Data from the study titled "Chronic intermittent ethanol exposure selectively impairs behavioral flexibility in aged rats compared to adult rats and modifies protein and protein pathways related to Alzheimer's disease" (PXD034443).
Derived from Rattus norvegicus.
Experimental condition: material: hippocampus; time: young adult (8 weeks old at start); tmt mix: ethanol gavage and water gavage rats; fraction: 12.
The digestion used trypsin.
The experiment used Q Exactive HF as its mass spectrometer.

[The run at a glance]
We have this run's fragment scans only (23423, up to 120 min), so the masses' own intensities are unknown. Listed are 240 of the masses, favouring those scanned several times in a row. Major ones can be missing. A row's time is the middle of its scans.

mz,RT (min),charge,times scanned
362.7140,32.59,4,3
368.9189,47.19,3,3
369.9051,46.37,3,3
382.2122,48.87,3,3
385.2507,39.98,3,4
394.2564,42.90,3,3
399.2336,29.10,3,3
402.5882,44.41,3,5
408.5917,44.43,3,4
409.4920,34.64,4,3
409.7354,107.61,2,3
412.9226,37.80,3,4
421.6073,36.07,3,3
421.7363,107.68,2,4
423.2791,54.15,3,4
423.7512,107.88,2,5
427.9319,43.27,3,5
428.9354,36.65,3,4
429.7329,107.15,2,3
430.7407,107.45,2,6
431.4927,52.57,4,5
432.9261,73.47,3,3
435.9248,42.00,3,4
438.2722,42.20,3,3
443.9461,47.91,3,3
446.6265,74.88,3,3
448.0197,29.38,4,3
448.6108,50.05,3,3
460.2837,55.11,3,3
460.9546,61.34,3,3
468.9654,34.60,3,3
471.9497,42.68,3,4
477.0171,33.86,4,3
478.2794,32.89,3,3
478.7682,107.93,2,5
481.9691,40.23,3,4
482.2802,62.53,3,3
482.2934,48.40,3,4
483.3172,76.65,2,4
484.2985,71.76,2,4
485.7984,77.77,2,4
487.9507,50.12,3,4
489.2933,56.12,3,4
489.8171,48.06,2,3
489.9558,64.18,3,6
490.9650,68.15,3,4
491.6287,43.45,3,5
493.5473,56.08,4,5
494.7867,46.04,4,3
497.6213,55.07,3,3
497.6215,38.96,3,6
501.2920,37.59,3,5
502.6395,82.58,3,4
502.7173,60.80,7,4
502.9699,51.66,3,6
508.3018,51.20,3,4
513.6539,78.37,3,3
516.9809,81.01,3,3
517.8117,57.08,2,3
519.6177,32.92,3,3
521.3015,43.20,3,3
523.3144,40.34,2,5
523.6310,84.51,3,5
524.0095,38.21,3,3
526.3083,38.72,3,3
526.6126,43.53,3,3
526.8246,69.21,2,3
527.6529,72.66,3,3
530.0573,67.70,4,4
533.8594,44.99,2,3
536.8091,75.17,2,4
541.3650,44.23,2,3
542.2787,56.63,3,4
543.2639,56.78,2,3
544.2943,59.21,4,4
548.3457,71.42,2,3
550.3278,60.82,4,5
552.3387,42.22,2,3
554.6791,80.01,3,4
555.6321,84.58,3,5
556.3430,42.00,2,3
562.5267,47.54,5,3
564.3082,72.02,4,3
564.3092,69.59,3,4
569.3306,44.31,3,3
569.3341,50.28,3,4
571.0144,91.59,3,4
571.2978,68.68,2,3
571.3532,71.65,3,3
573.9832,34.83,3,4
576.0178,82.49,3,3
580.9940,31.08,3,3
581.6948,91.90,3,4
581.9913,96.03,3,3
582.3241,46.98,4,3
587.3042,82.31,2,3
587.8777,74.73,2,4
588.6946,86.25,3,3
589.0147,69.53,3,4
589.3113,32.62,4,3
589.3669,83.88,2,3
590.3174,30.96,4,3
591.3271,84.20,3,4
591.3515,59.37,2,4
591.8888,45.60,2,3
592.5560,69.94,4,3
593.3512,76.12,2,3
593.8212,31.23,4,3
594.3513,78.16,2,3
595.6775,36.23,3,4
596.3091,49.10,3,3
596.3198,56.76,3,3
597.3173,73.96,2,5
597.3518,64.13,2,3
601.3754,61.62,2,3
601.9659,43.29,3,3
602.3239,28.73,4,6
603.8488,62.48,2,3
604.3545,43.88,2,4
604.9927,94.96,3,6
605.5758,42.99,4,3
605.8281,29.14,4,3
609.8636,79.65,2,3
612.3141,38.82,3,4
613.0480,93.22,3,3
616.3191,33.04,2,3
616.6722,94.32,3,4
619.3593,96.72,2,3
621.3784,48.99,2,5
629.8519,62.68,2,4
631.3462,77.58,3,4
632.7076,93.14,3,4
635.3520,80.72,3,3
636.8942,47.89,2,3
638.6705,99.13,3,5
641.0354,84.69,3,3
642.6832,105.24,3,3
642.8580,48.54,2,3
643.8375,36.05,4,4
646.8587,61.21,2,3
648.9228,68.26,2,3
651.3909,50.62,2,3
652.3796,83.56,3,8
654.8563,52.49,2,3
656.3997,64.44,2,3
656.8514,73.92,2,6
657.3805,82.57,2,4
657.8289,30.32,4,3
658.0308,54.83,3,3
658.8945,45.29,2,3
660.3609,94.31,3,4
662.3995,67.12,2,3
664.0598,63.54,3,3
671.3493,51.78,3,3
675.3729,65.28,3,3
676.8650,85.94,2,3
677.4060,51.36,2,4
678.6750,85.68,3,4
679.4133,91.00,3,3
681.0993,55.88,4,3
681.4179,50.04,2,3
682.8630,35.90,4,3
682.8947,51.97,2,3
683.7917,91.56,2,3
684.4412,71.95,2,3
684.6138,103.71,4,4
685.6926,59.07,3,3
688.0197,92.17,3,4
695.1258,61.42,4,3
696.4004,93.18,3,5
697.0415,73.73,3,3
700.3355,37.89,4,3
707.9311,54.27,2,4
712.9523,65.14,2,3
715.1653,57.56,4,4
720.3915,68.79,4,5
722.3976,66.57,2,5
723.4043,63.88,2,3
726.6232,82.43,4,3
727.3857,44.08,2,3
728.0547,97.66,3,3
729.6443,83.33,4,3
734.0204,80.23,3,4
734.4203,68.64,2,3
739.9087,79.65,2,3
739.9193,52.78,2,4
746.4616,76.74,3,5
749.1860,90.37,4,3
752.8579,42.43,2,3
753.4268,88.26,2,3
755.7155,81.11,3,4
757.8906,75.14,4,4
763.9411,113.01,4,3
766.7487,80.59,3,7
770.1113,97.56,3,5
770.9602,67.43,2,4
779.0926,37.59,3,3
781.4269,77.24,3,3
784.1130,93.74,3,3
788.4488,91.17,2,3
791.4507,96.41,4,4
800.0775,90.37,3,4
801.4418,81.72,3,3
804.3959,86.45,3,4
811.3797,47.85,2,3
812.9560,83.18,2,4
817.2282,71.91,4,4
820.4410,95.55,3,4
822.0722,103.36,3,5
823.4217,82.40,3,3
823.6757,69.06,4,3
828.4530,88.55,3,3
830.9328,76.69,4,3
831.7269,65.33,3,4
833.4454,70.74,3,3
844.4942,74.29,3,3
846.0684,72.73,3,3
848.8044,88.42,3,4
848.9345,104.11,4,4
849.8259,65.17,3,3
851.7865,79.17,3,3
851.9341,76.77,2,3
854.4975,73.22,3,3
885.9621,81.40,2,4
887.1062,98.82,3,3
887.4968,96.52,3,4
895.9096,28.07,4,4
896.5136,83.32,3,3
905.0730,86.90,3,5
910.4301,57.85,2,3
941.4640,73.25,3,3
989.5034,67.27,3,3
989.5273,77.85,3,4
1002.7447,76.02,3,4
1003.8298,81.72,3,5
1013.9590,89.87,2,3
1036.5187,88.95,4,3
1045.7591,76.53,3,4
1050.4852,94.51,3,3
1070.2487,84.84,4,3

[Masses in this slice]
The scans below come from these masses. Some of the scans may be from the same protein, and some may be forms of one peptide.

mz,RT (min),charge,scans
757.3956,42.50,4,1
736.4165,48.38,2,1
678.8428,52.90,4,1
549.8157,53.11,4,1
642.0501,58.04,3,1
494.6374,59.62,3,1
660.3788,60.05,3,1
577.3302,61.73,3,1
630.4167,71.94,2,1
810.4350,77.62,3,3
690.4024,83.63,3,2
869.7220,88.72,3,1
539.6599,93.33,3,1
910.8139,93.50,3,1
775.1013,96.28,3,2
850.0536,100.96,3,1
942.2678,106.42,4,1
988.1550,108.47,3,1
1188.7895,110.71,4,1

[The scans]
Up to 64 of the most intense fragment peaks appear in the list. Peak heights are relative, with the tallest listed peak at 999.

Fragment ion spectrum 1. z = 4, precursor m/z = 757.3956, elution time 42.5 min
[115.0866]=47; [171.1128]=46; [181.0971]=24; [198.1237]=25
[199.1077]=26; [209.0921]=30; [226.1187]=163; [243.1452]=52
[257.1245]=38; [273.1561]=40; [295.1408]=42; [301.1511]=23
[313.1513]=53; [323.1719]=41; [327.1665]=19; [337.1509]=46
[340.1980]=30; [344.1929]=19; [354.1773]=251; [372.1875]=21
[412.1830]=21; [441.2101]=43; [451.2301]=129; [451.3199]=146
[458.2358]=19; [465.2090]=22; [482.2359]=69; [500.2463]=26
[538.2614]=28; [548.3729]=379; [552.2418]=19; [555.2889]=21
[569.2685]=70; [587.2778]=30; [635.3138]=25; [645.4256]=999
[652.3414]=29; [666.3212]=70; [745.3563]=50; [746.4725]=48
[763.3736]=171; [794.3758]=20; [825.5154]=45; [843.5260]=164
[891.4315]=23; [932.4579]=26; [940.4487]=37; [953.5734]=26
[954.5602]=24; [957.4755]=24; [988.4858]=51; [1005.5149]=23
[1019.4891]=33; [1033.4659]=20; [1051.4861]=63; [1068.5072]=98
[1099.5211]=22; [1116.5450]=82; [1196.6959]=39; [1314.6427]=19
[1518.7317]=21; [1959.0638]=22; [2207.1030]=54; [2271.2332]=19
Assigned peaks: 451.32 = y1 +K(+304.21); 548.37 = y2 +P; 645.43 = y3 +P; 746.47 = y4 +T; 843.53 = y5 +P; 1196.70 = y8 +PQQ; 1959.06 = y15; 301.15 = b4; 372.19 = b5 +A; 500.25 = b6 +Q; 587.28 = b7 +S; 940.45 = b10 +PQQ; 1068.51 = b11 +Q; 1518.73 = b15; 825.52 = y5-H2O; 953.57 = y6-H2O; 954.56 = y6-NH3; 354.18 = b5-H2O; 482.24 = b6-H2O; 569.27 = b7-H2O; 666.32 = b8-H2O; 794.38 = b9-H2O; 1051.49 = b11-NH3; 273.16 = a4; 344.19 = a5; 171.11 = int VA; 181.10 = int PT-H2O; 198.12 = int PQ-CO; 199.11 = int PT; 226.12 = int PQ; 257.12 = int QQ; 295.14 = int QSP-H2O; 313.15 = int QSP; 323.17 = int QPP; 327.17 = int QPT; 441.21 = int QSPQ; 451.23 = int QQPP; 538.26 = int PQQPS; 635.31 = int PPQQPS
Peptide candidates:
1. GSGVAQSPQQQPPQQPSQPQQPTPPK(+304.21): near certain, 98%
Protein: Phosphofurin acidic cluster sorting protein 1 (Pacs1, O88588)

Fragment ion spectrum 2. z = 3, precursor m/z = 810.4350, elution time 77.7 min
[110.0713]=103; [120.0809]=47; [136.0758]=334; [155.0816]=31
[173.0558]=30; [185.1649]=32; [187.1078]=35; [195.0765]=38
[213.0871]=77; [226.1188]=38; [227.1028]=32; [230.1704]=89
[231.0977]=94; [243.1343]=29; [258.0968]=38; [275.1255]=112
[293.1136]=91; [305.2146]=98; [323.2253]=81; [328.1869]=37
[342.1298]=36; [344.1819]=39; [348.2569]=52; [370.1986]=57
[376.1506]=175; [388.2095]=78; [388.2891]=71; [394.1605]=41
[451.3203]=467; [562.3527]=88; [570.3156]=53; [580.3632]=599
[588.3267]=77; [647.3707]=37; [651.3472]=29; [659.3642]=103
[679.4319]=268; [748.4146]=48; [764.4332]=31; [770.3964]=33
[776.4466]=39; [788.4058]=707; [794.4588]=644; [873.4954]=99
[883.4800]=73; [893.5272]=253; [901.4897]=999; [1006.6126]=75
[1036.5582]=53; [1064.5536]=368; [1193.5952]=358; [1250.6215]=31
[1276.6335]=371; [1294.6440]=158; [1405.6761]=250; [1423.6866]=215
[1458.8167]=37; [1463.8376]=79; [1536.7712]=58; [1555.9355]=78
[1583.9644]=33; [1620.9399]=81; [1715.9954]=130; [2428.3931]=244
Assigned peaks: 451.32 = y1 +K(+304.21); 580.36 = y2 +E; 679.43 = y3 +V; 794.46 = y4 +D; 893.53 = y5 +V; 1006.61 = y6 +L; 275.13 = b2 +HH; 388.21 = b3 +I; 588.33 = b5 +SI; 659.36 = b6 +A; 788.41 = b7 +E; 901.49 = b8 +I; 1064.55 = b9 +Y; 1193.60 = b10 +E; 1294.64 = b11 +T; 1423.69 = b12 +E; 1536.77 = b13 +L; 562.35 = y2-H2O; 776.45 = y4-H2O; 370.20 = b3-H2O; 570.32 = b5-H2O; 770.40 = b7-H2O; 883.48 = b8-H2O; 1276.63 = b11-H2O; 1405.68 = b12-H2O; 873.50 = a8; 1036.56 = a9; 213.09 = int ET-H2O; 231.10 = int ET; 243.13 = int EI; 293.11 = int YE; 328.19 = int LVD; 344.18 = int TEL; 376.15 = int YET-H2O; 394.16 = int YET; 110.07 = H immonium; 136.08 = Y immonium; 305.21 = tag ion
Peptide candidates:
1. HHISIAEIYETELVDVEK(+304.21): near certain, 99%
Protein: Alpha-soluble NSF attachment protein (Napa, P54921)

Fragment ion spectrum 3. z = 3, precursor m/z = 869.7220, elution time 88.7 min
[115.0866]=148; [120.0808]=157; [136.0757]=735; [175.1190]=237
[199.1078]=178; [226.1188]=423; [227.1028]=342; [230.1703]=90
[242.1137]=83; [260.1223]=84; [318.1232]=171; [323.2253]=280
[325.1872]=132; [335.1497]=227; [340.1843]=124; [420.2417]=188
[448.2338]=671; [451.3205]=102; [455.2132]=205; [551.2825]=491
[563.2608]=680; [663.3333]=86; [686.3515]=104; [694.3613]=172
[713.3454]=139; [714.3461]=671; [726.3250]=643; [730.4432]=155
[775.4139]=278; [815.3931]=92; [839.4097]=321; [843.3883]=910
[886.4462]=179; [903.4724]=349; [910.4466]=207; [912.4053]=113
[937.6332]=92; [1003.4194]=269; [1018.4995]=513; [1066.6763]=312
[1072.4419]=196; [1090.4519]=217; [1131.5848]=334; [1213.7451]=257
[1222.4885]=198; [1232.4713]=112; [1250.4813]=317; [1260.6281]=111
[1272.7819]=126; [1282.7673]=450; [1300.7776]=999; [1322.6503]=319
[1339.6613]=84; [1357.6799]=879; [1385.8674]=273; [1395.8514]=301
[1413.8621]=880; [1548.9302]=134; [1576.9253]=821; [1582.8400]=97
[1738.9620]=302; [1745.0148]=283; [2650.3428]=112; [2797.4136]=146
Assigned peaks: 175.12 = y1 +R; 335.15 = y2 +C(+57.02); 448.23 = y3 +I; 563.26 = y4 +D; 775.41 = y6 +LV; 903.47 = y7 +Q; 1018.50 = y8 +D; 1131.58 = y9 +L; 1260.63 = y10 +E; 1357.68 = y11 +P; 420.24 = b1 +(+304.21)-D; 551.28 = b2 +M; 714.35 = b3 +Y; 843.39 = b4 +E; 1003.42 = b5 +C(+57.02); 1090.45 = b6 +S; 1250.48 = b7 +C(+57.02); 318.12 = y2-NH3; 886.45 = y7-NH3; 1339.66 = y11-H2O; 1072.44 = b6-H2O; 1232.47 = b7-H2O; 686.35 = a3; 815.39 = a4; 1222.49 = a7; 199.11 = int PE-CO; 227.10 = int PE; 340.18 = int PEL; 455.21 = int PELD; 136.08 = Y immonium
Peptide candidates:
1. (+304.21)-DMYEC(+57.02)SC(+57.02)PELDQLVDIC(+57.02)R: near certain, 99%
Protein: N-acetylgalactosamine kinase (Galk2, Q5XIG6)

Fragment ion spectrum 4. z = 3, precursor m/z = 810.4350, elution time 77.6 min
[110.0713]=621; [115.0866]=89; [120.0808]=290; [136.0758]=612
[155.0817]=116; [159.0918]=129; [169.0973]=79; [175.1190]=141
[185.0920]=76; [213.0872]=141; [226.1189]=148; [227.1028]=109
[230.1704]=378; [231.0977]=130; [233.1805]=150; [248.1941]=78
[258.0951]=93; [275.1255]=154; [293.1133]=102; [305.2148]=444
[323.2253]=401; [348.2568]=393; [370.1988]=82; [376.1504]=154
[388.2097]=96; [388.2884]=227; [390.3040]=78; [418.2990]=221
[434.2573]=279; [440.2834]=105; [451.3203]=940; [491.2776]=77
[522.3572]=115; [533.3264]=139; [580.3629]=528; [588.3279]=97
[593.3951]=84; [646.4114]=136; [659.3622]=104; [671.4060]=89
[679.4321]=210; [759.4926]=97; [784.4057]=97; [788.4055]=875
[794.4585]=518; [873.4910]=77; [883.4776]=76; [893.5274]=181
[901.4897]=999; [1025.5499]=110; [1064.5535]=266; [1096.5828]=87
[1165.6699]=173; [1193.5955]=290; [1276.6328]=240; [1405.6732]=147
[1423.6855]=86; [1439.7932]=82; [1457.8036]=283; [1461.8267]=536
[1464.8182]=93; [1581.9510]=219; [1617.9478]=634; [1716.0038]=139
Same precursor as scan 2 and at about the same time. The peaks in common include that scan's b9, b10, b12, y1, y2, y3, y4 and y5.
Assigned peaks: 451.32 = y1 +K(+304.21); 580.36 = y2 +E; 679.43 = y3 +V; 794.46 = y4 +D; 893.53 = y5 +V; 275.13 = b2 +HH; 388.21 = b3 +I; 588.33 = b5 +SI; 659.36 = b6 +A; 788.41 = b7 +E; 901.49 = b8 +I; 1064.55 = b9 +Y; 1193.60 = b10 +E; 1423.69 = b12 +TE; 370.20 = b3-H2O; 883.48 = b8-H2O; 1276.63 = b11-H2O; 1405.67 = b12-H2O; 873.49 = a8; 213.09 = int ET-H2O; 231.10 = int ET; 293.11 = int YE; 110.07 = H immonium; 136.08 = Y immonium; 305.21 = tag ion
Peptide candidates:
1. HHISIAEIYETELVDVEK(+304.21): near certain, 99%
Protein: Alpha-soluble NSF attachment protein (Napa, P54921)

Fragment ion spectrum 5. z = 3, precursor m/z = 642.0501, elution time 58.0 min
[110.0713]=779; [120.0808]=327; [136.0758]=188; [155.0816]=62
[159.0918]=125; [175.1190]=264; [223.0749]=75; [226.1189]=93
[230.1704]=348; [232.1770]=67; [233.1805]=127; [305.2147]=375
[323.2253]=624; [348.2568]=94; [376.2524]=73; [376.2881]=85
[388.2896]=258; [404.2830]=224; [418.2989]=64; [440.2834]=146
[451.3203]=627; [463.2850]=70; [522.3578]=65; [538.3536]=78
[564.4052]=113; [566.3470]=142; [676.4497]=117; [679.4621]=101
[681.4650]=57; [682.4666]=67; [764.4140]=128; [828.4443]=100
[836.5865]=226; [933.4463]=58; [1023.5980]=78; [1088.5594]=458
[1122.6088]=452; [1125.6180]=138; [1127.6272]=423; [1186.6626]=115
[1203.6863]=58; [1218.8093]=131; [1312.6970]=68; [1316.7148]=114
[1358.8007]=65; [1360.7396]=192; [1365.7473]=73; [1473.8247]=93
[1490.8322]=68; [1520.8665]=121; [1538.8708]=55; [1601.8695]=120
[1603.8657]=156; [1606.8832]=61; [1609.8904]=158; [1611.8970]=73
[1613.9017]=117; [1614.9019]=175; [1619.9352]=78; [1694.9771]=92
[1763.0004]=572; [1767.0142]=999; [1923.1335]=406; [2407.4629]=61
Assigned peaks: 451.32 = y1 +K(+304.21); 566.35 = y2 +D; 828.44 = y4 +FD; 1088.56 = y6 +PY; 1520.87 = y7 +K(+304.21); 404.28 = b1 +(+304.21)-V; 836.59 = b2 +K(+304.21); 1358.80 = b6; 1473.82 = b7 +D; 376.29 = a1; 120.08 = F immonium; 136.08 = Y immonium; 305.21 = tag ion
Peptide candidates:
1. (+304.21)-VK(+304.21)PYFDDK(+304.21): very likely, 95%
Protein: Dedicator of cytokinesis 11 (Dock11, A0A0G2JV16)

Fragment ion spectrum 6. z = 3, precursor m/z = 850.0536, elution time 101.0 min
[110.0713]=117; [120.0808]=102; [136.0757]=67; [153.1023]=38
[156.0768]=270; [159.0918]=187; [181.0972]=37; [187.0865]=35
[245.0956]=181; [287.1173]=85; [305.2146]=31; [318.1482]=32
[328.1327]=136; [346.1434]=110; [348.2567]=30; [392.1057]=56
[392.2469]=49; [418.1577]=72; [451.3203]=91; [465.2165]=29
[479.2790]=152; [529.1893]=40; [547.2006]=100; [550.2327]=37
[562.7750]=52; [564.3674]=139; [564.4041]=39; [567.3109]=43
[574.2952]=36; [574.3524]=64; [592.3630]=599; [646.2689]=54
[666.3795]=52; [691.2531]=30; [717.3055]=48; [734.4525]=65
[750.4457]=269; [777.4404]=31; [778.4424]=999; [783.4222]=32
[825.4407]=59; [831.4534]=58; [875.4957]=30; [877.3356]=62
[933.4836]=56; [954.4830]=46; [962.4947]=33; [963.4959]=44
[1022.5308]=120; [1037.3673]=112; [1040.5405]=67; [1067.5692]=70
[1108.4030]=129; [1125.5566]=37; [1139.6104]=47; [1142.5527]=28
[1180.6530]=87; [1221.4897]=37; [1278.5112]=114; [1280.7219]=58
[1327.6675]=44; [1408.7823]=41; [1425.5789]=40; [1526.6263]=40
Assigned peaks: 156.08 = y1 +H; 287.12 = y2 +M; 418.16 = y3 +M; 547.20 = y4 +E; 646.27 = y5 +V; 717.31 = y6 +A; 877.34 = y7 +C(+57.02); 1037.37 = y8 +C(+57.02); 1108.40 = y9 +A; 1221.49 = y10 +L; 1278.51 = y11 +G; 1425.58 = y12 +F; 1526.63 = y13 +T; 392.25 = b1 +(+304.21)-S; 479.28 = b2 +S; 592.36 = b3 +L; 778.44 = b4 +W; 875.50 = b5 +P; 1022.53 = b6 +M(+15.99); 1327.67 = b9 +TFG; 529.19 = y4-H2O; 574.35 = b3-H2O; 564.37 = a3; 750.45 = a4; 245.10 = int PM(+15.99); 328.13 = int PM(+15.99)T-H2O; 346.14 = int PM(+15.99)T; 392.11 = int AC(+57.02)C(+57.02); 550.23 = int PM(+15.99)TFG; 110.07 = H immonium; 120.08 = F immonium; 159.09 = W immonium; 305.21 = tag ion
Peptide candidates:
1. (+304.21)-SSLWPM(+15.99)TFGLAC(+57.02)C(+57.02)AVEMMH: near certain, 98%
Protein: NADH dehydrogenase [ubiquinone] iron-sulfur protein 7, mitochondrial (Ndufs7, A6K8N6)

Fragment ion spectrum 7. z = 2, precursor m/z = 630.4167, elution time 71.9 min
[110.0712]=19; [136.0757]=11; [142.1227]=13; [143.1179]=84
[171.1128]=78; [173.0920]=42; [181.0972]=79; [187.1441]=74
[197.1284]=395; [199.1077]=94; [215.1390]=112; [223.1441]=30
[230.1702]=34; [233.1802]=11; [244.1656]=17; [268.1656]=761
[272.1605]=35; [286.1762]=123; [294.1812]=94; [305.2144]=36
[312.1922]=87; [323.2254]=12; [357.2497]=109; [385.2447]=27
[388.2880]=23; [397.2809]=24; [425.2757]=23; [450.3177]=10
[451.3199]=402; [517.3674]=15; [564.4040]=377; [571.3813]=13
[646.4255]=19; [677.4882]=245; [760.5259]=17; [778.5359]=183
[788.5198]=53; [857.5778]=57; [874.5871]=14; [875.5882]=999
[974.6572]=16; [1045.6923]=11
Assigned peaks: no ion series assigned
Peptide candidates: no confident match

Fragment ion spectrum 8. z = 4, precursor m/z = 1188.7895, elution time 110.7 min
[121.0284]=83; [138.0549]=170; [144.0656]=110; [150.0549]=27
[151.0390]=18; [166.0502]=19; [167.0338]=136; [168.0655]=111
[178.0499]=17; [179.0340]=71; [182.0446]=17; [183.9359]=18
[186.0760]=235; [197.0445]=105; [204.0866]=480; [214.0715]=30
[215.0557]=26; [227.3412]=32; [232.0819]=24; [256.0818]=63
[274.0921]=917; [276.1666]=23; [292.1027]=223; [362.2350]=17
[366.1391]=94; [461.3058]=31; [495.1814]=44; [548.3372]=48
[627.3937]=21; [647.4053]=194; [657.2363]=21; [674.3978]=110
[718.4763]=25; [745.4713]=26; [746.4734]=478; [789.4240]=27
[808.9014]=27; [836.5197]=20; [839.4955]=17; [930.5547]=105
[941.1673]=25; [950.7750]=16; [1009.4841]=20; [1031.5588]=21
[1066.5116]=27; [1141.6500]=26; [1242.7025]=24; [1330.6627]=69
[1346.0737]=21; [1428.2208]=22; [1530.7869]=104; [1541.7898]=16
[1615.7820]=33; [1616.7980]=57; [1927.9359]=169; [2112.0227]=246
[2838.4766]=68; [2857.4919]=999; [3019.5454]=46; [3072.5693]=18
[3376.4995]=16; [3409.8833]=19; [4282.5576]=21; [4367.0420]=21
Assigned peaks: 276.17 = y2 +TR; 674.40 = y5 +WIV; 789.42 = y6 +D; 1031.56 = y8 +IE; 1330.66 = y11 +PSD; 1615.78 = y14 +PTS; 1927.94 = y18; 2112.02 = y20 +PS; 362.24 = b1 +(+304.21)-G; 461.31 = b2 +V; 548.34 = b3 +S; 647.41 = b4 +V; 746.47 = b5 +V; 930.55 = b7 +PS; 1141.65 = b10 +PGG; 1242.70 = b11 +T; 718.48 = a5; 138.05 = HexNAc fragment oxonium; 144.07 = HexNAc fragment oxonium; 168.07 = HexNAc-2H2O oxonium; 186.08 = HexNAc-H2O oxonium; 204.09 = HexNAc oxonium; 274.09 = NeuAc-H2O oxonium; 292.10 = NeuAc oxonium; 366.14 = HexHexNAc oxonium; 657.24 = HexHexNAcNeuAc oxonium; 1530.79 = Y1^2+; 2857.49 = Y0; 1616.80 = y14 13C
Peptide candidates:
1. (+304.21)-GVSVVPSPGGTPTSPSDIEDWIVTR, carrying O-linked sugar of composition HexNAc2Hex2NeuAc4 (+1894.646 Da) at an undetermined site: very likely, 90%
Protein: Aggrecan core protein (Acan, P07897)

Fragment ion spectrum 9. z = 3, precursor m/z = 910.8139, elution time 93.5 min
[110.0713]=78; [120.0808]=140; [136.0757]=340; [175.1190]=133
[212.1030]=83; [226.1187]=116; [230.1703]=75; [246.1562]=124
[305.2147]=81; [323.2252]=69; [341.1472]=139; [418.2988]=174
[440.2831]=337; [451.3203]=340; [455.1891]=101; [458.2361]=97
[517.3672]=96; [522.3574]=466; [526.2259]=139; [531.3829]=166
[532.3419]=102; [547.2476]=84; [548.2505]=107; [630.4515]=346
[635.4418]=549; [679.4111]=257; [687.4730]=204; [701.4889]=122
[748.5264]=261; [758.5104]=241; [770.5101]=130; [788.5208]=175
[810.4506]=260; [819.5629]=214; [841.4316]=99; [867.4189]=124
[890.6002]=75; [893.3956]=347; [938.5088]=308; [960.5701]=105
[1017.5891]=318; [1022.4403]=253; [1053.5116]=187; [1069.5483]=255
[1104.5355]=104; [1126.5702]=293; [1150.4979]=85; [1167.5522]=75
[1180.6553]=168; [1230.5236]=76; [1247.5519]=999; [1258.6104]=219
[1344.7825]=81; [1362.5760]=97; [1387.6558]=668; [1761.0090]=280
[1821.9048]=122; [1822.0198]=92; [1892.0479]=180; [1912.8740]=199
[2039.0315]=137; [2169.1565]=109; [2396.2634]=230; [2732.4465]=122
Assigned peaks: 451.32 = y1 +K(+304.21); 522.36 = y2 +A; 635.44 = y3 +I; 748.53 = y4 +I; 819.56 = y5 +A; 890.60 = y6 +A; 1344.78 = y10; 532.34 = b2 +(+304.21)-NL; 679.41 = b3 +F; 810.45 = b4 +M; 938.51 = b5 +Q; 1069.55 = b6 +M; 1126.57 = b7 +G; 341.15 = int EPN; 455.19 = int PNEN; 526.23 = int PNENA; 120.08 = F immonium; 305.21 = tag ion
Peptide candidates:
1. (+304.21)-NLFMQMGMEPNENAAIIAK(+304.21): near certain, 98%
Protein: Neurabin-1 (Ppp1r9a, O35867)

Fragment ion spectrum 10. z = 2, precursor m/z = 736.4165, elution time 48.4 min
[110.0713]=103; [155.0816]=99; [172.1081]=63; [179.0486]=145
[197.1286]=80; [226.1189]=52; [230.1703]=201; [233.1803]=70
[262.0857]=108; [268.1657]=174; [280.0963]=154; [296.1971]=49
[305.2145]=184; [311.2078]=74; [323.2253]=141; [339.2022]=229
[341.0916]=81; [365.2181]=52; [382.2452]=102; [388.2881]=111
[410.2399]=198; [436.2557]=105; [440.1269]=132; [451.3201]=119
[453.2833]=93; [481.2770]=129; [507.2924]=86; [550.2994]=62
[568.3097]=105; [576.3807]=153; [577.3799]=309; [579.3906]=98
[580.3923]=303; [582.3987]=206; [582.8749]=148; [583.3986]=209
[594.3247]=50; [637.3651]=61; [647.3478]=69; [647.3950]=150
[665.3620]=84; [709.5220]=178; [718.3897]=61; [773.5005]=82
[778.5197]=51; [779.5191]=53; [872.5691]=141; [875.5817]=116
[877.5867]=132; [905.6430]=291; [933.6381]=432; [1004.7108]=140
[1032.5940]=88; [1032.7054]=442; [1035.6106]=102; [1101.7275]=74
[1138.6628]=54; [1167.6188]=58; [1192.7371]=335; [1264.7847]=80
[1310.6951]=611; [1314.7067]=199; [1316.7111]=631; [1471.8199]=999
Assigned peaks: 179.05 = y1 +C(+57.02); 280.10 = y2 +T; 440.13 = y3 +C(+57.02); 933.64 = b3 +(+304.21)-K(+304.21)PV; 1032.71 = b4 +V; 1192.74 = b5 +C(+57.02); 647.40 = b6^2+ +T; 262.09 = y2-H2O; 709.52 = a1; 905.64 = a3; 1004.71 = a4; 1471.82 = prec; 296.20 = int PVV; 305.21 = tag ion
Peptide candidates:
1. (+304.21)-K(+304.21)PVVC(+57.02)TC(+57.02): likely, 80%
2. another sequence or form: long shot, 20%
Protein: Phosphofurin acidic cluster sorting protein 1 (Pacs1, O88588), if the peptide is right

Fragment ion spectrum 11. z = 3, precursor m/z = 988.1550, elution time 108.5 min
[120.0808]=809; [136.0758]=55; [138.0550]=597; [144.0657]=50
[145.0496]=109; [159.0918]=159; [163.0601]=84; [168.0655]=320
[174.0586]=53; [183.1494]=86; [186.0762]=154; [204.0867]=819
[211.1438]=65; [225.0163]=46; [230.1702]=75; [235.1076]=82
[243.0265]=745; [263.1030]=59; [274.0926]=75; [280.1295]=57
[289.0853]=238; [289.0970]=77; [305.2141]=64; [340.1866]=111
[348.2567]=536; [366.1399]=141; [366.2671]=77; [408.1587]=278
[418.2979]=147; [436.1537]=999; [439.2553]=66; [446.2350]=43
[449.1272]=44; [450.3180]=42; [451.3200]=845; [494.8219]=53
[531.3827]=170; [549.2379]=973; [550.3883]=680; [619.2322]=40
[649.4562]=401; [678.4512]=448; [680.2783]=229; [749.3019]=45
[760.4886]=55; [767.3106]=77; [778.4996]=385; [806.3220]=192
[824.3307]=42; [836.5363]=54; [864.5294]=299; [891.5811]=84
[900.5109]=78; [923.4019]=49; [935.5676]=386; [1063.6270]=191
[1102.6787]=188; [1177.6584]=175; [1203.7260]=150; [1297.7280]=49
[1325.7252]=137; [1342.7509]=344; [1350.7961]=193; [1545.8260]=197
Assigned peaks: 451.32 = y1 +K(+304.21); 550.39 = y2 +V; 649.46 = y3 +V; 778.50 = y4 +E; 891.58 = y5 +L; 494.82 = y6^2+ +P; 1102.68 = y7 +N; 1203.73 = y8 +T; 1350.80 = y9 +F; 174.06 = b1 +(+42.01)-M; 289.09 = b2 +D; 436.15 = b3 +F; 549.24 = b4 +L; 680.28 = b5 +M; 767.31 = b6 +S; 824.33 = b7 +G; 923.40 = b8 +V; 760.49 = y4-H2O; 749.30 = b6-H2O; 806.32 = b7-H2O; 408.16 = a3; 183.15 = int PL-CO; 211.14 = int PL; 235.11 = int DF-CO; 263.10 = int DF; 289.10 = int AC(+57.02)G; 340.19 = int PLE; 439.26 = int PLEV; 449.13 = int C(+57.02)GAC(+57.02); 120.08 = F immonium; 305.21 = tag ion
Peptide candidates:
1. (+42.01)-MDFLMSGVAAC(+57.02)GAC(+57.02)VFTNPLEVVK(+304.21): near certain, 99%
Protein: Similar to solute carrier family 25, member 35, isoform CRA_a (Slc25a35, F7F327)

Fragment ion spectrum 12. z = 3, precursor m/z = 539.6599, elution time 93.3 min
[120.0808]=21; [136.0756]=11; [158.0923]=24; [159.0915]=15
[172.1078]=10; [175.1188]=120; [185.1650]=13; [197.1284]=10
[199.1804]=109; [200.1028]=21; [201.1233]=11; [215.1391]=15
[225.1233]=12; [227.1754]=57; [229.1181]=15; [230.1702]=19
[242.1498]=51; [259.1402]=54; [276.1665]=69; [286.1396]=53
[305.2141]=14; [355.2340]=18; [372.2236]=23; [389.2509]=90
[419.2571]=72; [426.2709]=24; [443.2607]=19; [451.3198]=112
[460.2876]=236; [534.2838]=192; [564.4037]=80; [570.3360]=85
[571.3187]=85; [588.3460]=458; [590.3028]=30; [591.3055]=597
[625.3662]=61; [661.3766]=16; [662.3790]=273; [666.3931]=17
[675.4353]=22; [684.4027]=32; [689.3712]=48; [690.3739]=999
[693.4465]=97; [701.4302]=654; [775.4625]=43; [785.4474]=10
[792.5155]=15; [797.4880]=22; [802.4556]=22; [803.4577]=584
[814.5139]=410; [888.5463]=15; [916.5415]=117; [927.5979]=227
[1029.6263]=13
Assigned peaks: 175.12 = y1 +R; 276.17 = y2 +T; 389.25 = y3 +L; 460.29 = y4 +A; 588.35 = y5 +Q; 701.43 = y6 +L; 814.51 = y7 +L; 927.60 = y8 +L; 419.26 = b1 +(+304.21)-N; 534.28 = b2 +D; 591.31 = b3 +G; 690.37 = b4 +V; 803.46 = b5 +L; 916.54 = b6 +L; 1029.63 = b7 +L; 158.09 = y1-NH3; 259.14 = y2-NH3; 372.22 = y3-NH3; 443.26 = y4-NH3; 570.34 = y5-H2O; 571.32 = y5-NH3; 684.40 = y6-NH3; 797.49 = y7-NH3; 785.45 = b5-H2O; 662.38 = a4; 775.46 = a5; 888.55 = a6; 172.11 = int QA-CO; 197.13 = int LT-H2O; 199.18 = int LL-CO; 200.10 = int QA; 215.14 = int LT; 227.18 = int LL; 242.15 = int LQ; 355.23 = int LLQ; 426.27 = int LLQA; 305.21 = tag ion
Peptide candidates:
1. (+304.21)-NDGVLLLQALTR: near certain, 99%
Protein: General vesicular transport factor p115 (Uso1, P41542)

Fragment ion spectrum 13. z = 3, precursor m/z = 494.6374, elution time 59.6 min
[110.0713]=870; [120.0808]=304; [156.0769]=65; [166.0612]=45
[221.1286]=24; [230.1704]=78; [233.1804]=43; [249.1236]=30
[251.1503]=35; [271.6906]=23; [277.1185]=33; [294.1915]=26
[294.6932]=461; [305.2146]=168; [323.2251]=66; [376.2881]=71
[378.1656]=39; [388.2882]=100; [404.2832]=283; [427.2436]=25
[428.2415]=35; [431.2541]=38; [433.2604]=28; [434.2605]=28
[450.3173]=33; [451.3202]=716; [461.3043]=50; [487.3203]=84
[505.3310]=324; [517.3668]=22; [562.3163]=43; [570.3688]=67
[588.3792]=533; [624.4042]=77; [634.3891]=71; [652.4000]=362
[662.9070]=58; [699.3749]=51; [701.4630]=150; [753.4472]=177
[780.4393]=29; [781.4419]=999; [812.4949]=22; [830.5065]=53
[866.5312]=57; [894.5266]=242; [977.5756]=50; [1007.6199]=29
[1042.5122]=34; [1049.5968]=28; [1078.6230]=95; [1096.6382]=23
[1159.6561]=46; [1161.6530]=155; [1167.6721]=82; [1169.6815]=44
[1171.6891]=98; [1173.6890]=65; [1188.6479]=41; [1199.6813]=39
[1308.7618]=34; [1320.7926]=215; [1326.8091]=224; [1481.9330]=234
Assigned peaks: 451.32 = y1 +K(+304.21); 588.38 = y2 +H; 294.69 = y2^2+; 701.46 = y3 +I; 830.51 = y4 +E; 977.58 = y5 +F; 1078.62 = y6 +T; 404.28 = b1 +(+304.21)-V; 505.33 = b2 +T; 652.40 = b3 +F; 781.44 = b4 +E; 894.53 = b5 +I; 570.37 = y2-H2O; 812.49 = y4-H2O; 487.32 = b2-H2O; 634.39 = b3-H2O; 376.29 = a1; 624.40 = a3; 753.45 = a4; 866.53 = a5; 221.13 = int TF-CO; 249.12 = int TF; 251.15 = int IH; 277.12 = int FE; 378.17 = int TFE; 110.07 = H immonium; 120.08 = F immonium; 305.21 = tag ion
Peptide candidates:
1. (+304.21)-VTFEIHK(+304.21): near certain, 99%
Protein: Lipopolysaccharide-responsive and beige-like anchor protein (Lrba, A0A0G2JYR4)

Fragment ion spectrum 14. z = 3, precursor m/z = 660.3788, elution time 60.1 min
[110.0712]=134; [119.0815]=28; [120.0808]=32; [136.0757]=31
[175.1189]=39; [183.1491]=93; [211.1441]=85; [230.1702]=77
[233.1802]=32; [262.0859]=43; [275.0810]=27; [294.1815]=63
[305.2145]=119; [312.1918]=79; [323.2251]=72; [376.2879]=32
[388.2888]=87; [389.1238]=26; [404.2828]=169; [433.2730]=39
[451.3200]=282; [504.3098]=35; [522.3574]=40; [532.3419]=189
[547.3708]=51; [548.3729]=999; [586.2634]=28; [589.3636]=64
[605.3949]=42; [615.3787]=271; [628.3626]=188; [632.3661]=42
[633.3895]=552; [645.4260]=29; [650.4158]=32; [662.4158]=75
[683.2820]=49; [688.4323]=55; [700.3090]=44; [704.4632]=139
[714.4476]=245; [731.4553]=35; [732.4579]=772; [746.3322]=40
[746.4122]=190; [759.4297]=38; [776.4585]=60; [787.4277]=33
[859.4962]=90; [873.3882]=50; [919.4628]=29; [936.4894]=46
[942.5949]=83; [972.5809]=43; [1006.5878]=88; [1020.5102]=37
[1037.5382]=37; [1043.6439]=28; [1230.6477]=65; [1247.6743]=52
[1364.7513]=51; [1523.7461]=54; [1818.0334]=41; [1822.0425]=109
Assigned peaks: 451.32 = y1 +K(+304.21); 548.37 = y2 +P; 662.42 = y3 +N; 776.46 = y4 +N; 936.49 = y5 +C(+57.02); 1037.54 = y6 +T; 1247.67 = y8 +PL; 404.28 = b1 +(+304.21)-V; 532.34 = b2 +Q; 633.39 = b3 +T; 732.46 = b4 +V; 942.59 = b6 +PL; 1043.64 = b7 +T; 759.43 = y4-NH3; 919.46 = y5-NH3; 1020.51 = y6-NH3; 1230.65 = y8-NH3; 615.38 = b3-H2O; 714.45 = b4-H2O; 376.29 = a1; 605.39 = a3; 704.46 = a4; 183.15 = int PL-CO; 211.14 = int PL; 262.09 = int TC(+57.02); 275.08 = int C(+57.02)N; 294.18 = int PLT-H2O; 312.19 = int PLT; 389.12 = int C(+57.02)NN; 586.26 = int PLTC(+57.02)N; 700.31 = int PLTC(+57.02)NN; 305.21 = tag ion
Peptide candidates:
1. (+304.21)-VQTVPLTC(+57.02)NNPK(+304.21): near certain, 99%
Protein: Alpha-1-inhibitor 3 (A1i3, P14046) (or a close relative)

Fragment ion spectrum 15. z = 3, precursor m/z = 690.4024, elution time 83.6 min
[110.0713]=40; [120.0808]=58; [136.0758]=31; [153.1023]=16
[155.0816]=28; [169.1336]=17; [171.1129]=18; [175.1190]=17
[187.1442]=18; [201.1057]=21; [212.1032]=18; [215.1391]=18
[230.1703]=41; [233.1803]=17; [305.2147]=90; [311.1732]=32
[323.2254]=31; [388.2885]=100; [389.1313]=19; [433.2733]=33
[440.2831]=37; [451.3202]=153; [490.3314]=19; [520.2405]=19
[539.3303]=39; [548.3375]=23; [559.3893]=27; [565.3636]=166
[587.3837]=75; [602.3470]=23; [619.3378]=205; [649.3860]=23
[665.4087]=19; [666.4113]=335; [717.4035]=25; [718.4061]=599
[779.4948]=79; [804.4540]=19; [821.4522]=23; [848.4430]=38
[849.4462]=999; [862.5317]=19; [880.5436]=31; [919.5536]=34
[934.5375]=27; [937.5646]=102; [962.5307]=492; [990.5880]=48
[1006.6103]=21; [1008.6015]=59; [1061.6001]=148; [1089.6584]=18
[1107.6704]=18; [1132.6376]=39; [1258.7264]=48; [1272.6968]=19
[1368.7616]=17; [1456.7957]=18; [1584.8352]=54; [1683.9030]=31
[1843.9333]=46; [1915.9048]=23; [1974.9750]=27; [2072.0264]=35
Assigned peaks: 451.32 = y1 +K(+304.21); 565.36 = y2 +N; 666.41 = y3 +T; 779.49 = y4 +L; 880.54 = y5 +T; 937.56 = y6 +G; 1008.60 = y7 +A; 1107.67 = y8 +V; 433.27 = b1 +(+304.21)-Q; 619.34 = b3 +AD; 718.41 = b4 +V; 849.45 = b5 +M; 962.53 = b6 +I; 1061.60 = b7 +V; 1132.64 = b8 +A; 548.34 = y2-NH3; 649.39 = y3-NH3; 862.53 = y5-H2O; 919.55 = y6-H2O; 990.59 = y7-H2O; 1089.66 = y8-H2O; 1272.70 = b10-H2O; 821.45 = a5; 934.54 = a6; 171.11 = int VA; 187.14 = int TL-CO; 215.14 = int TL; 305.21 = tag ion
Peptide candidates:
1. (+304.21)-QADVMIVAGTLTNK(+304.21): near certain, 99%
Protein: NADH dehydrogenase [ubiquinone] iron-sulfur protein 7, mitochondrial (Ndufs7, A6K8N6)

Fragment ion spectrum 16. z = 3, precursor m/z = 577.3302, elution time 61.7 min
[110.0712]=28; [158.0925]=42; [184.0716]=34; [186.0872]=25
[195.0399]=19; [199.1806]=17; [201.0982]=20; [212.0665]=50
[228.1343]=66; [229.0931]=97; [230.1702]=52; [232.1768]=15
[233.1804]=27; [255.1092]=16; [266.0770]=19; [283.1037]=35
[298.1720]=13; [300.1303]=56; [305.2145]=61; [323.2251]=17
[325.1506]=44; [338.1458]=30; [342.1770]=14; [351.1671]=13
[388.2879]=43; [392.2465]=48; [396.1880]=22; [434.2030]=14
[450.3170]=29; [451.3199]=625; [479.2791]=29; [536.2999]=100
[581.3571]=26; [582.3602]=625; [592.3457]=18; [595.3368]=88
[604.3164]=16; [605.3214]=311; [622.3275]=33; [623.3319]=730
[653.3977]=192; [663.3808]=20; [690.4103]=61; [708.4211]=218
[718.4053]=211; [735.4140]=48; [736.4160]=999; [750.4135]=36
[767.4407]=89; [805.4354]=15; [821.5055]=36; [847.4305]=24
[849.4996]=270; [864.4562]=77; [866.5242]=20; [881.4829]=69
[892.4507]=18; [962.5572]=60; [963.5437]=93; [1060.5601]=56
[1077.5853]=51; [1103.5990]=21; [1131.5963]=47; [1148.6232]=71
Assigned peaks: 451.32 = y1 +K(+304.21); 582.36 = y2 +M; 653.40 = y3 +A; 767.44 = y4 +N; 881.48 = y5 +N; 392.25 = b1 +(+304.21)-S; 479.28 = b2 +S; 536.30 = b3 +G; 623.33 = b4 +S; 736.42 = b5 +L; 849.50 = b6 +L; 963.54 = b7 +N; 1077.59 = b8 +N; 1148.62 = b9 +A; 750.41 = y4-NH3; 864.46 = y5-NH3; 605.32 = b4-H2O; 718.41 = b5-H2O; 1060.56 = b8-NH3; 1131.60 = b9-NH3; 595.34 = a4; 708.42 = a5; 821.51 = a6; 158.09 = int NA-CO; 186.09 = int NA; 201.10 = int NN-CO; 228.13 = int LN; 229.09 = int NN; 300.13 = int NNA; 342.18 = int LNN; 305.21 = tag ion
Peptide candidates:
1. (+304.21)-SSGSLLNNAMK(+304.21): near certain, 99%
Protein: Alpha-1-inhibitor 3 (A1i3, P14046) (or a close relative)

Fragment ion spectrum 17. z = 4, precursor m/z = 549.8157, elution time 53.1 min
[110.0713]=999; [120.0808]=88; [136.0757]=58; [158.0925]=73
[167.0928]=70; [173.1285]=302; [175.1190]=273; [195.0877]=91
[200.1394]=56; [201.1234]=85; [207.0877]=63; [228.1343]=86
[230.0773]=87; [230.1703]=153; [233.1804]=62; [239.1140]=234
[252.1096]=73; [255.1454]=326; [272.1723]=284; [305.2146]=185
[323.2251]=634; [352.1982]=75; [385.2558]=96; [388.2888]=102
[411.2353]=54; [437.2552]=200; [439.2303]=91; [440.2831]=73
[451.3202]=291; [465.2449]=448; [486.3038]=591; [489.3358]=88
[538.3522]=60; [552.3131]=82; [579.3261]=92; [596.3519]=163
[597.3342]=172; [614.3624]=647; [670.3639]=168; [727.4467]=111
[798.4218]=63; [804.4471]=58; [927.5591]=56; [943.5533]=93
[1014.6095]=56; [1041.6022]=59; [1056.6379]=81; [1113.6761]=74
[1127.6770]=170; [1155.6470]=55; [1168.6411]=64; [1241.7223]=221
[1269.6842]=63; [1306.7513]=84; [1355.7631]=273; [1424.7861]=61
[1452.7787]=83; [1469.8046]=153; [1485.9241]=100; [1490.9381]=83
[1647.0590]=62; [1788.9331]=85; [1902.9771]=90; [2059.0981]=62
Assigned peaks: 175.12 = y1 +R; 272.17 = y2 +P; 385.26 = y3 +L; 486.30 = y4 +T; 614.36 = y5 +Q; 727.45 = y6 +L; 943.55 = b6; 1056.64 = b7 +L; 1127.68 = b8 +A; 1241.72 = b9 +N; 1355.76 = b10 +N; 1469.80 = b11 +N; 158.09 = y1-NH3; 255.15 = y2-NH3; 596.35 = y5-H2O; 597.33 = y5-NH3; 1452.78 = b11-NH3; 173.13 = int LS-CO; 200.14 = int NL-CO; 201.12 = int LS; 228.13 = int NL; 239.11 = int TH; 352.20 = int LTH; 439.23 = int THLS; 110.07 = H immonium; 305.21 = tag ion
Peptide candidates:
1. (+304.21)-SLTHLSLANNNLQTLPR: near certain, 99%
Protein: Leucine-rich repeat LGI family, member 3 (Lgi3, D3ZN61)

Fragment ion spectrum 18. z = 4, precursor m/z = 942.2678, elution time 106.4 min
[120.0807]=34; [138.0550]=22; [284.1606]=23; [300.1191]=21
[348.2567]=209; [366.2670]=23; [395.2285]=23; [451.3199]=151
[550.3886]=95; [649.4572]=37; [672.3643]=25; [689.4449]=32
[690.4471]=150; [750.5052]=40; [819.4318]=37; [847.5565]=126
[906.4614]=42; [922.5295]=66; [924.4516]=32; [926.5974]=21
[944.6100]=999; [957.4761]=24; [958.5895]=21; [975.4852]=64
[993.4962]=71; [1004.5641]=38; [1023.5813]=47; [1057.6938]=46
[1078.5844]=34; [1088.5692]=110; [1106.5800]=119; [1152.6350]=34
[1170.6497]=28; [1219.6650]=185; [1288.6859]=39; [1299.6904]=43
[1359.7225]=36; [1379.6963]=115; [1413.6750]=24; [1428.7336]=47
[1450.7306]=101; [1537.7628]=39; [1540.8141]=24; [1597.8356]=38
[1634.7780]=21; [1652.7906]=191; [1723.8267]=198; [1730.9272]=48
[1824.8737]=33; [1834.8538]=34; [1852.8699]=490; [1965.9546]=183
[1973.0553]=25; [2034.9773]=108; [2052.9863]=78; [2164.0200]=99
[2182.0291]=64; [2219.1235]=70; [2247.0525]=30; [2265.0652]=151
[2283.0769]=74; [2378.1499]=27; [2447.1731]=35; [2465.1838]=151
Assigned peaks: 451.32 = y1 +K(+304.21); 550.39 = y2 +V; 649.46 = y3 +V; 750.51 = y4 +T; 847.56 = y5 +P; 944.61 = y6 +P; 1057.69 = y7 +L; 672.36 = b3 +(+304.21)-EHT; 819.43 = b4 +F; 906.46 = b5 +S; 993.50 = b6 +S; 1106.58 = b7 +L; 1219.67 = b8 +L; 1379.70 = b9 +C(+57.02); 1450.73 = b10 +A; 1537.76 = b11 +S; 1652.79 = b12 +D; 1723.83 = b13 +A; 1852.87 = b14 +E; 1965.95 = b15 +L; 2052.99 = b16 +S; 2182.03 = b17 +E; 2283.08 = b18 +T; 926.60 = y6-H2O; 975.49 = b6-H2O; 1088.57 = b7-H2O; 1634.78 = b12-H2O; 1834.85 = b14-H2O; 2034.98 = b16-H2O; 2164.02 = b17-H2O; 2265.07 = b18-H2O; 2378.15 = b19-H2O; 2465.18 = b20-H2O; 1078.58 = a7; 1824.87 = a14; 395.23 = int PPTV; 120.08 = F immonium
Peptide candidates:
1. (+304.21)-EHTFSSLLC(+57.02)ASDAELSETLSLLLPPTVVK(+304.21): near certain, 99%
Protein: Alpha-1-inhibitor 3 (A1i3, P14046) (or a close relative)

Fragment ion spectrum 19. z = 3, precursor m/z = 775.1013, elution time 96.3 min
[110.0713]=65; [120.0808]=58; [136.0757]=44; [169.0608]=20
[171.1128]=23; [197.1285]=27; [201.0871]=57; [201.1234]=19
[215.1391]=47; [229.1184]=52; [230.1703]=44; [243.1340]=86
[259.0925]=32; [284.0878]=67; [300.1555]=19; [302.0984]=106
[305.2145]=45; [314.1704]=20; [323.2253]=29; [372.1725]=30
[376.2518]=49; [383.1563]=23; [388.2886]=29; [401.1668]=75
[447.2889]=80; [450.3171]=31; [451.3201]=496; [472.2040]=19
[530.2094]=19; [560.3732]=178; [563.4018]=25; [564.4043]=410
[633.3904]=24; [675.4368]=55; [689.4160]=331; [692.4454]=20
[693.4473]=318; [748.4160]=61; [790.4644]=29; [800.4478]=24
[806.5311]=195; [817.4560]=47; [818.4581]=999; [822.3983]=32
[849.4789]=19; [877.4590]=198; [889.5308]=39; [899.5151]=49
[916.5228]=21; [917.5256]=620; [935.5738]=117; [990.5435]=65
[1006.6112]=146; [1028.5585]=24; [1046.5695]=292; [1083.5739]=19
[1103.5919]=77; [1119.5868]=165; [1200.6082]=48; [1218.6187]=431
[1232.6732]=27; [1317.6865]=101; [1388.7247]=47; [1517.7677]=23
Assigned peaks: 451.32 = y1 +K(+304.21); 564.40 = y2 +L; 693.45 = y3 +E; 806.53 = y4 +L; 935.57 = y5 +E; 1006.61 = y6 +A; 376.25 = b1 +(+304.21)-A; 447.29 = b2 +A; 560.37 = b3 +L; 689.42 = b4 +E; 818.46 = b5 +E; 917.53 = b6 +V; 1046.57 = b7 +E; 1103.59 = b8 +G; 1218.62 = b9 +D; 1317.69 = b10 +V; 1388.72 = b11 +A; 1517.77 = b12 +E; 675.44 = y3-H2O; 800.45 = b5-H2O; 899.52 = b6-H2O; 1028.56 = b7-H2O; 1200.61 = b9-H2O; 790.46 = a5; 889.53 = a6; 171.11 = int VA; 201.09 = int AE; 201.12 = int EV-CO; 215.14 = int LE-CO; 229.12 = int EV; 243.13 = int LE; 259.09 = int EE; 284.09 = int EGD-H2O; 300.16 = int VAE; 302.10 = int EGD; 314.17 = int ALE; 401.17 = int VEGD; 305.21 = tag ion
Peptide candidates:
1. (+304.21)-AALEEVEGDVAELELK(+304.21): near certain, 99%
Protein: Arf-GAP with coiled-coil, ANK repeat and PH domain-containing protein 2 (Acap2, Q5FVC7)

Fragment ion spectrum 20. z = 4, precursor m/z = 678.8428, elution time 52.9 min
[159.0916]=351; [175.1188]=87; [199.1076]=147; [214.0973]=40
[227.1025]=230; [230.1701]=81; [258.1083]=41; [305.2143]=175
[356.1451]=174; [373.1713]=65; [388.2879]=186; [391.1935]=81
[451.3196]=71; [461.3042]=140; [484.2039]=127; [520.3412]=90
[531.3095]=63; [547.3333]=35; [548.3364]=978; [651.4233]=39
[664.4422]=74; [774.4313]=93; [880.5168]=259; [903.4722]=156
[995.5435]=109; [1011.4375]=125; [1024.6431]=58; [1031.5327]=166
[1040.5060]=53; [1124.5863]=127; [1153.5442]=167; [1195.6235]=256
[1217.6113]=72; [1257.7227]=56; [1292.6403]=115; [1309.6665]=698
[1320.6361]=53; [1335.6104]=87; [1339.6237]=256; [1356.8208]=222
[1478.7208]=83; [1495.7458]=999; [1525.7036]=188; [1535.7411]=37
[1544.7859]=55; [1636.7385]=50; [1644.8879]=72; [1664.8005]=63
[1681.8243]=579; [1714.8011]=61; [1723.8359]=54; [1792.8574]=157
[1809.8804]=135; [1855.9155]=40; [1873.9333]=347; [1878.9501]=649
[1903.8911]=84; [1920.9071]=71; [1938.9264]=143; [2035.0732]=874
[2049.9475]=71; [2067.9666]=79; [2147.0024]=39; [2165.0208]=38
Assigned peaks: 175.12 = y1 +R; 664.44 = y3 +GK(+304.21); 880.52 = y5 +SE; 995.54 = y6 +D; 1124.59 = y7 +E; 1195.62 = y8 +A; 1309.67 = y9 +N; 1495.75 = y10 +W; 1681.82 = y11 +W; 1809.88 = y12 +Q; 1938.93 = y13 +E; 2067.97 = y14 +E; 2165.02 = y15 +P; 548.34 = b2 +DK(+304.21); 774.43 = b4 +PE; 903.47 = b5 +E; 1031.53 = b6 +Q; 1217.61 = b7 +W; 1292.64 = y9-NH3; 1478.72 = y10-NH3; 1664.80 = y11-NH3; 1792.86 = y12-NH3; 1920.91 = y13-H2O; 2049.95 = y14-H2O; 2147.00 = y15-H2O; 531.31 = b2-NH3; 520.34 = a2; 199.11 = int PE-CO; 227.10 = int PE; 258.11 = int EQ; 356.15 = int PEE; 484.20 = int PEEQ; 159.09 = W immonium; 305.21 = tag ion
Peptide candidates:
1. DK(+304.21)PEEQWWNAEDSEGK(+304.21)R: near certain, 98%
Protein: Adapter molecule crk (Crk, Q63768)

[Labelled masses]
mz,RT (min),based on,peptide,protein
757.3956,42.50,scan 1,GSGVAQSPQQQPPQQPSQPQQPTPPK(+304.21),Pacs1
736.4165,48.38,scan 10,(+304.21)-K(+304.21)PVVC(+57.02)TC(+57.02) (uncertain),"Pacs1, if the peptide is right"
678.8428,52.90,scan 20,DK(+304.21)PEEQWWNAEDSEGK(+304.21)R,Crk
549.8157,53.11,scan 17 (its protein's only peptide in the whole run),(+304.21)-SLTHLSLANNNLQTLPR,Lgi3 (rests on one peptide)
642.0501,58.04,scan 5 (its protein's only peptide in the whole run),(+304.21)-VK(+304.21)PYFDDK(+304.21),Dock11 (rests on one peptide)
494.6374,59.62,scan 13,(+304.21)-VTFEIHK(+304.21),Lrba
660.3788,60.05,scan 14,(+304.21)-VQTVPLTC(+57.02)NNPK(+304.21),A1i3 (or a close relative)
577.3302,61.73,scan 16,(+304.21)-SSGSLLNNAMK(+304.21),A1i3 (or a close relative)
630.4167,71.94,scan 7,no label,-
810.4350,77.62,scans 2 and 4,HHISIAEIYETELVDVEK(+304.21),Napa
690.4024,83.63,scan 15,(+304.21)-QADVMIVAGTLTNK(+304.21),Ndufs7
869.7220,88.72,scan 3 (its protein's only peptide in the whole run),(+304.21)-DMYEC(+57.02)SC(+57.02)PELDQLVDIC(+57.02)R,Galk2 (rests on one peptide)
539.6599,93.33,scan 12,(+304.21)-NDGVLLLQALTR,Uso1
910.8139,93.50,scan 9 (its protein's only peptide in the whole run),(+304.21)-NLFMQMGMEPNENAAIIAK(+304.21),Ppp1r9a (rests on one peptide)
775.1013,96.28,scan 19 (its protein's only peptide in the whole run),(+304.21)-AALEEVEGDVAELELK(+304.21),Acap2 (rests on one peptide)
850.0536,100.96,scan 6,(+304.21)-SSLWPM(+15.99)TFGLAC(+57.02)C(+57.02)AVEMMH,Ndufs7
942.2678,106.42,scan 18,(+304.21)-EHTFSSLLC(+57.02)ASDAELSETLSLLLPPTVVK(+304.21),A1i3 (or a close relative)
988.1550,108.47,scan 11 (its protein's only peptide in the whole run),(+42.01)-MDFLMSGVAAC(+57.02)GAC(+57.02)VFTNPLEVVK(+304.21),Slc25a35 (rests on one peptide)
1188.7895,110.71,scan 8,"(+304.21)-GVSVVPSPGGTPTSPSDIEDWIVTR plus O-linked sugar of composition HexNAc2Hex2NeuAc4 (+1894.646 Da), site not determined",Acan

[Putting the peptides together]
- Scans 6 and 15: 2 peptides of NADH dehydrogenase [ubiquinone] iron-sulfur protein 7, mitochondrial (Ndufs7, A6K8N6). These scans cover residues 82-100 and 121-134 of its 218 residues.
- Scans 14, 16 and 18: 3 peptides of Alpha-1-inhibitor 3 (A1i3, P14046). These scans cover residues 916-944, 1085-1095 and 1348-1359 of its 1477 residues. Each could also come from a close relative.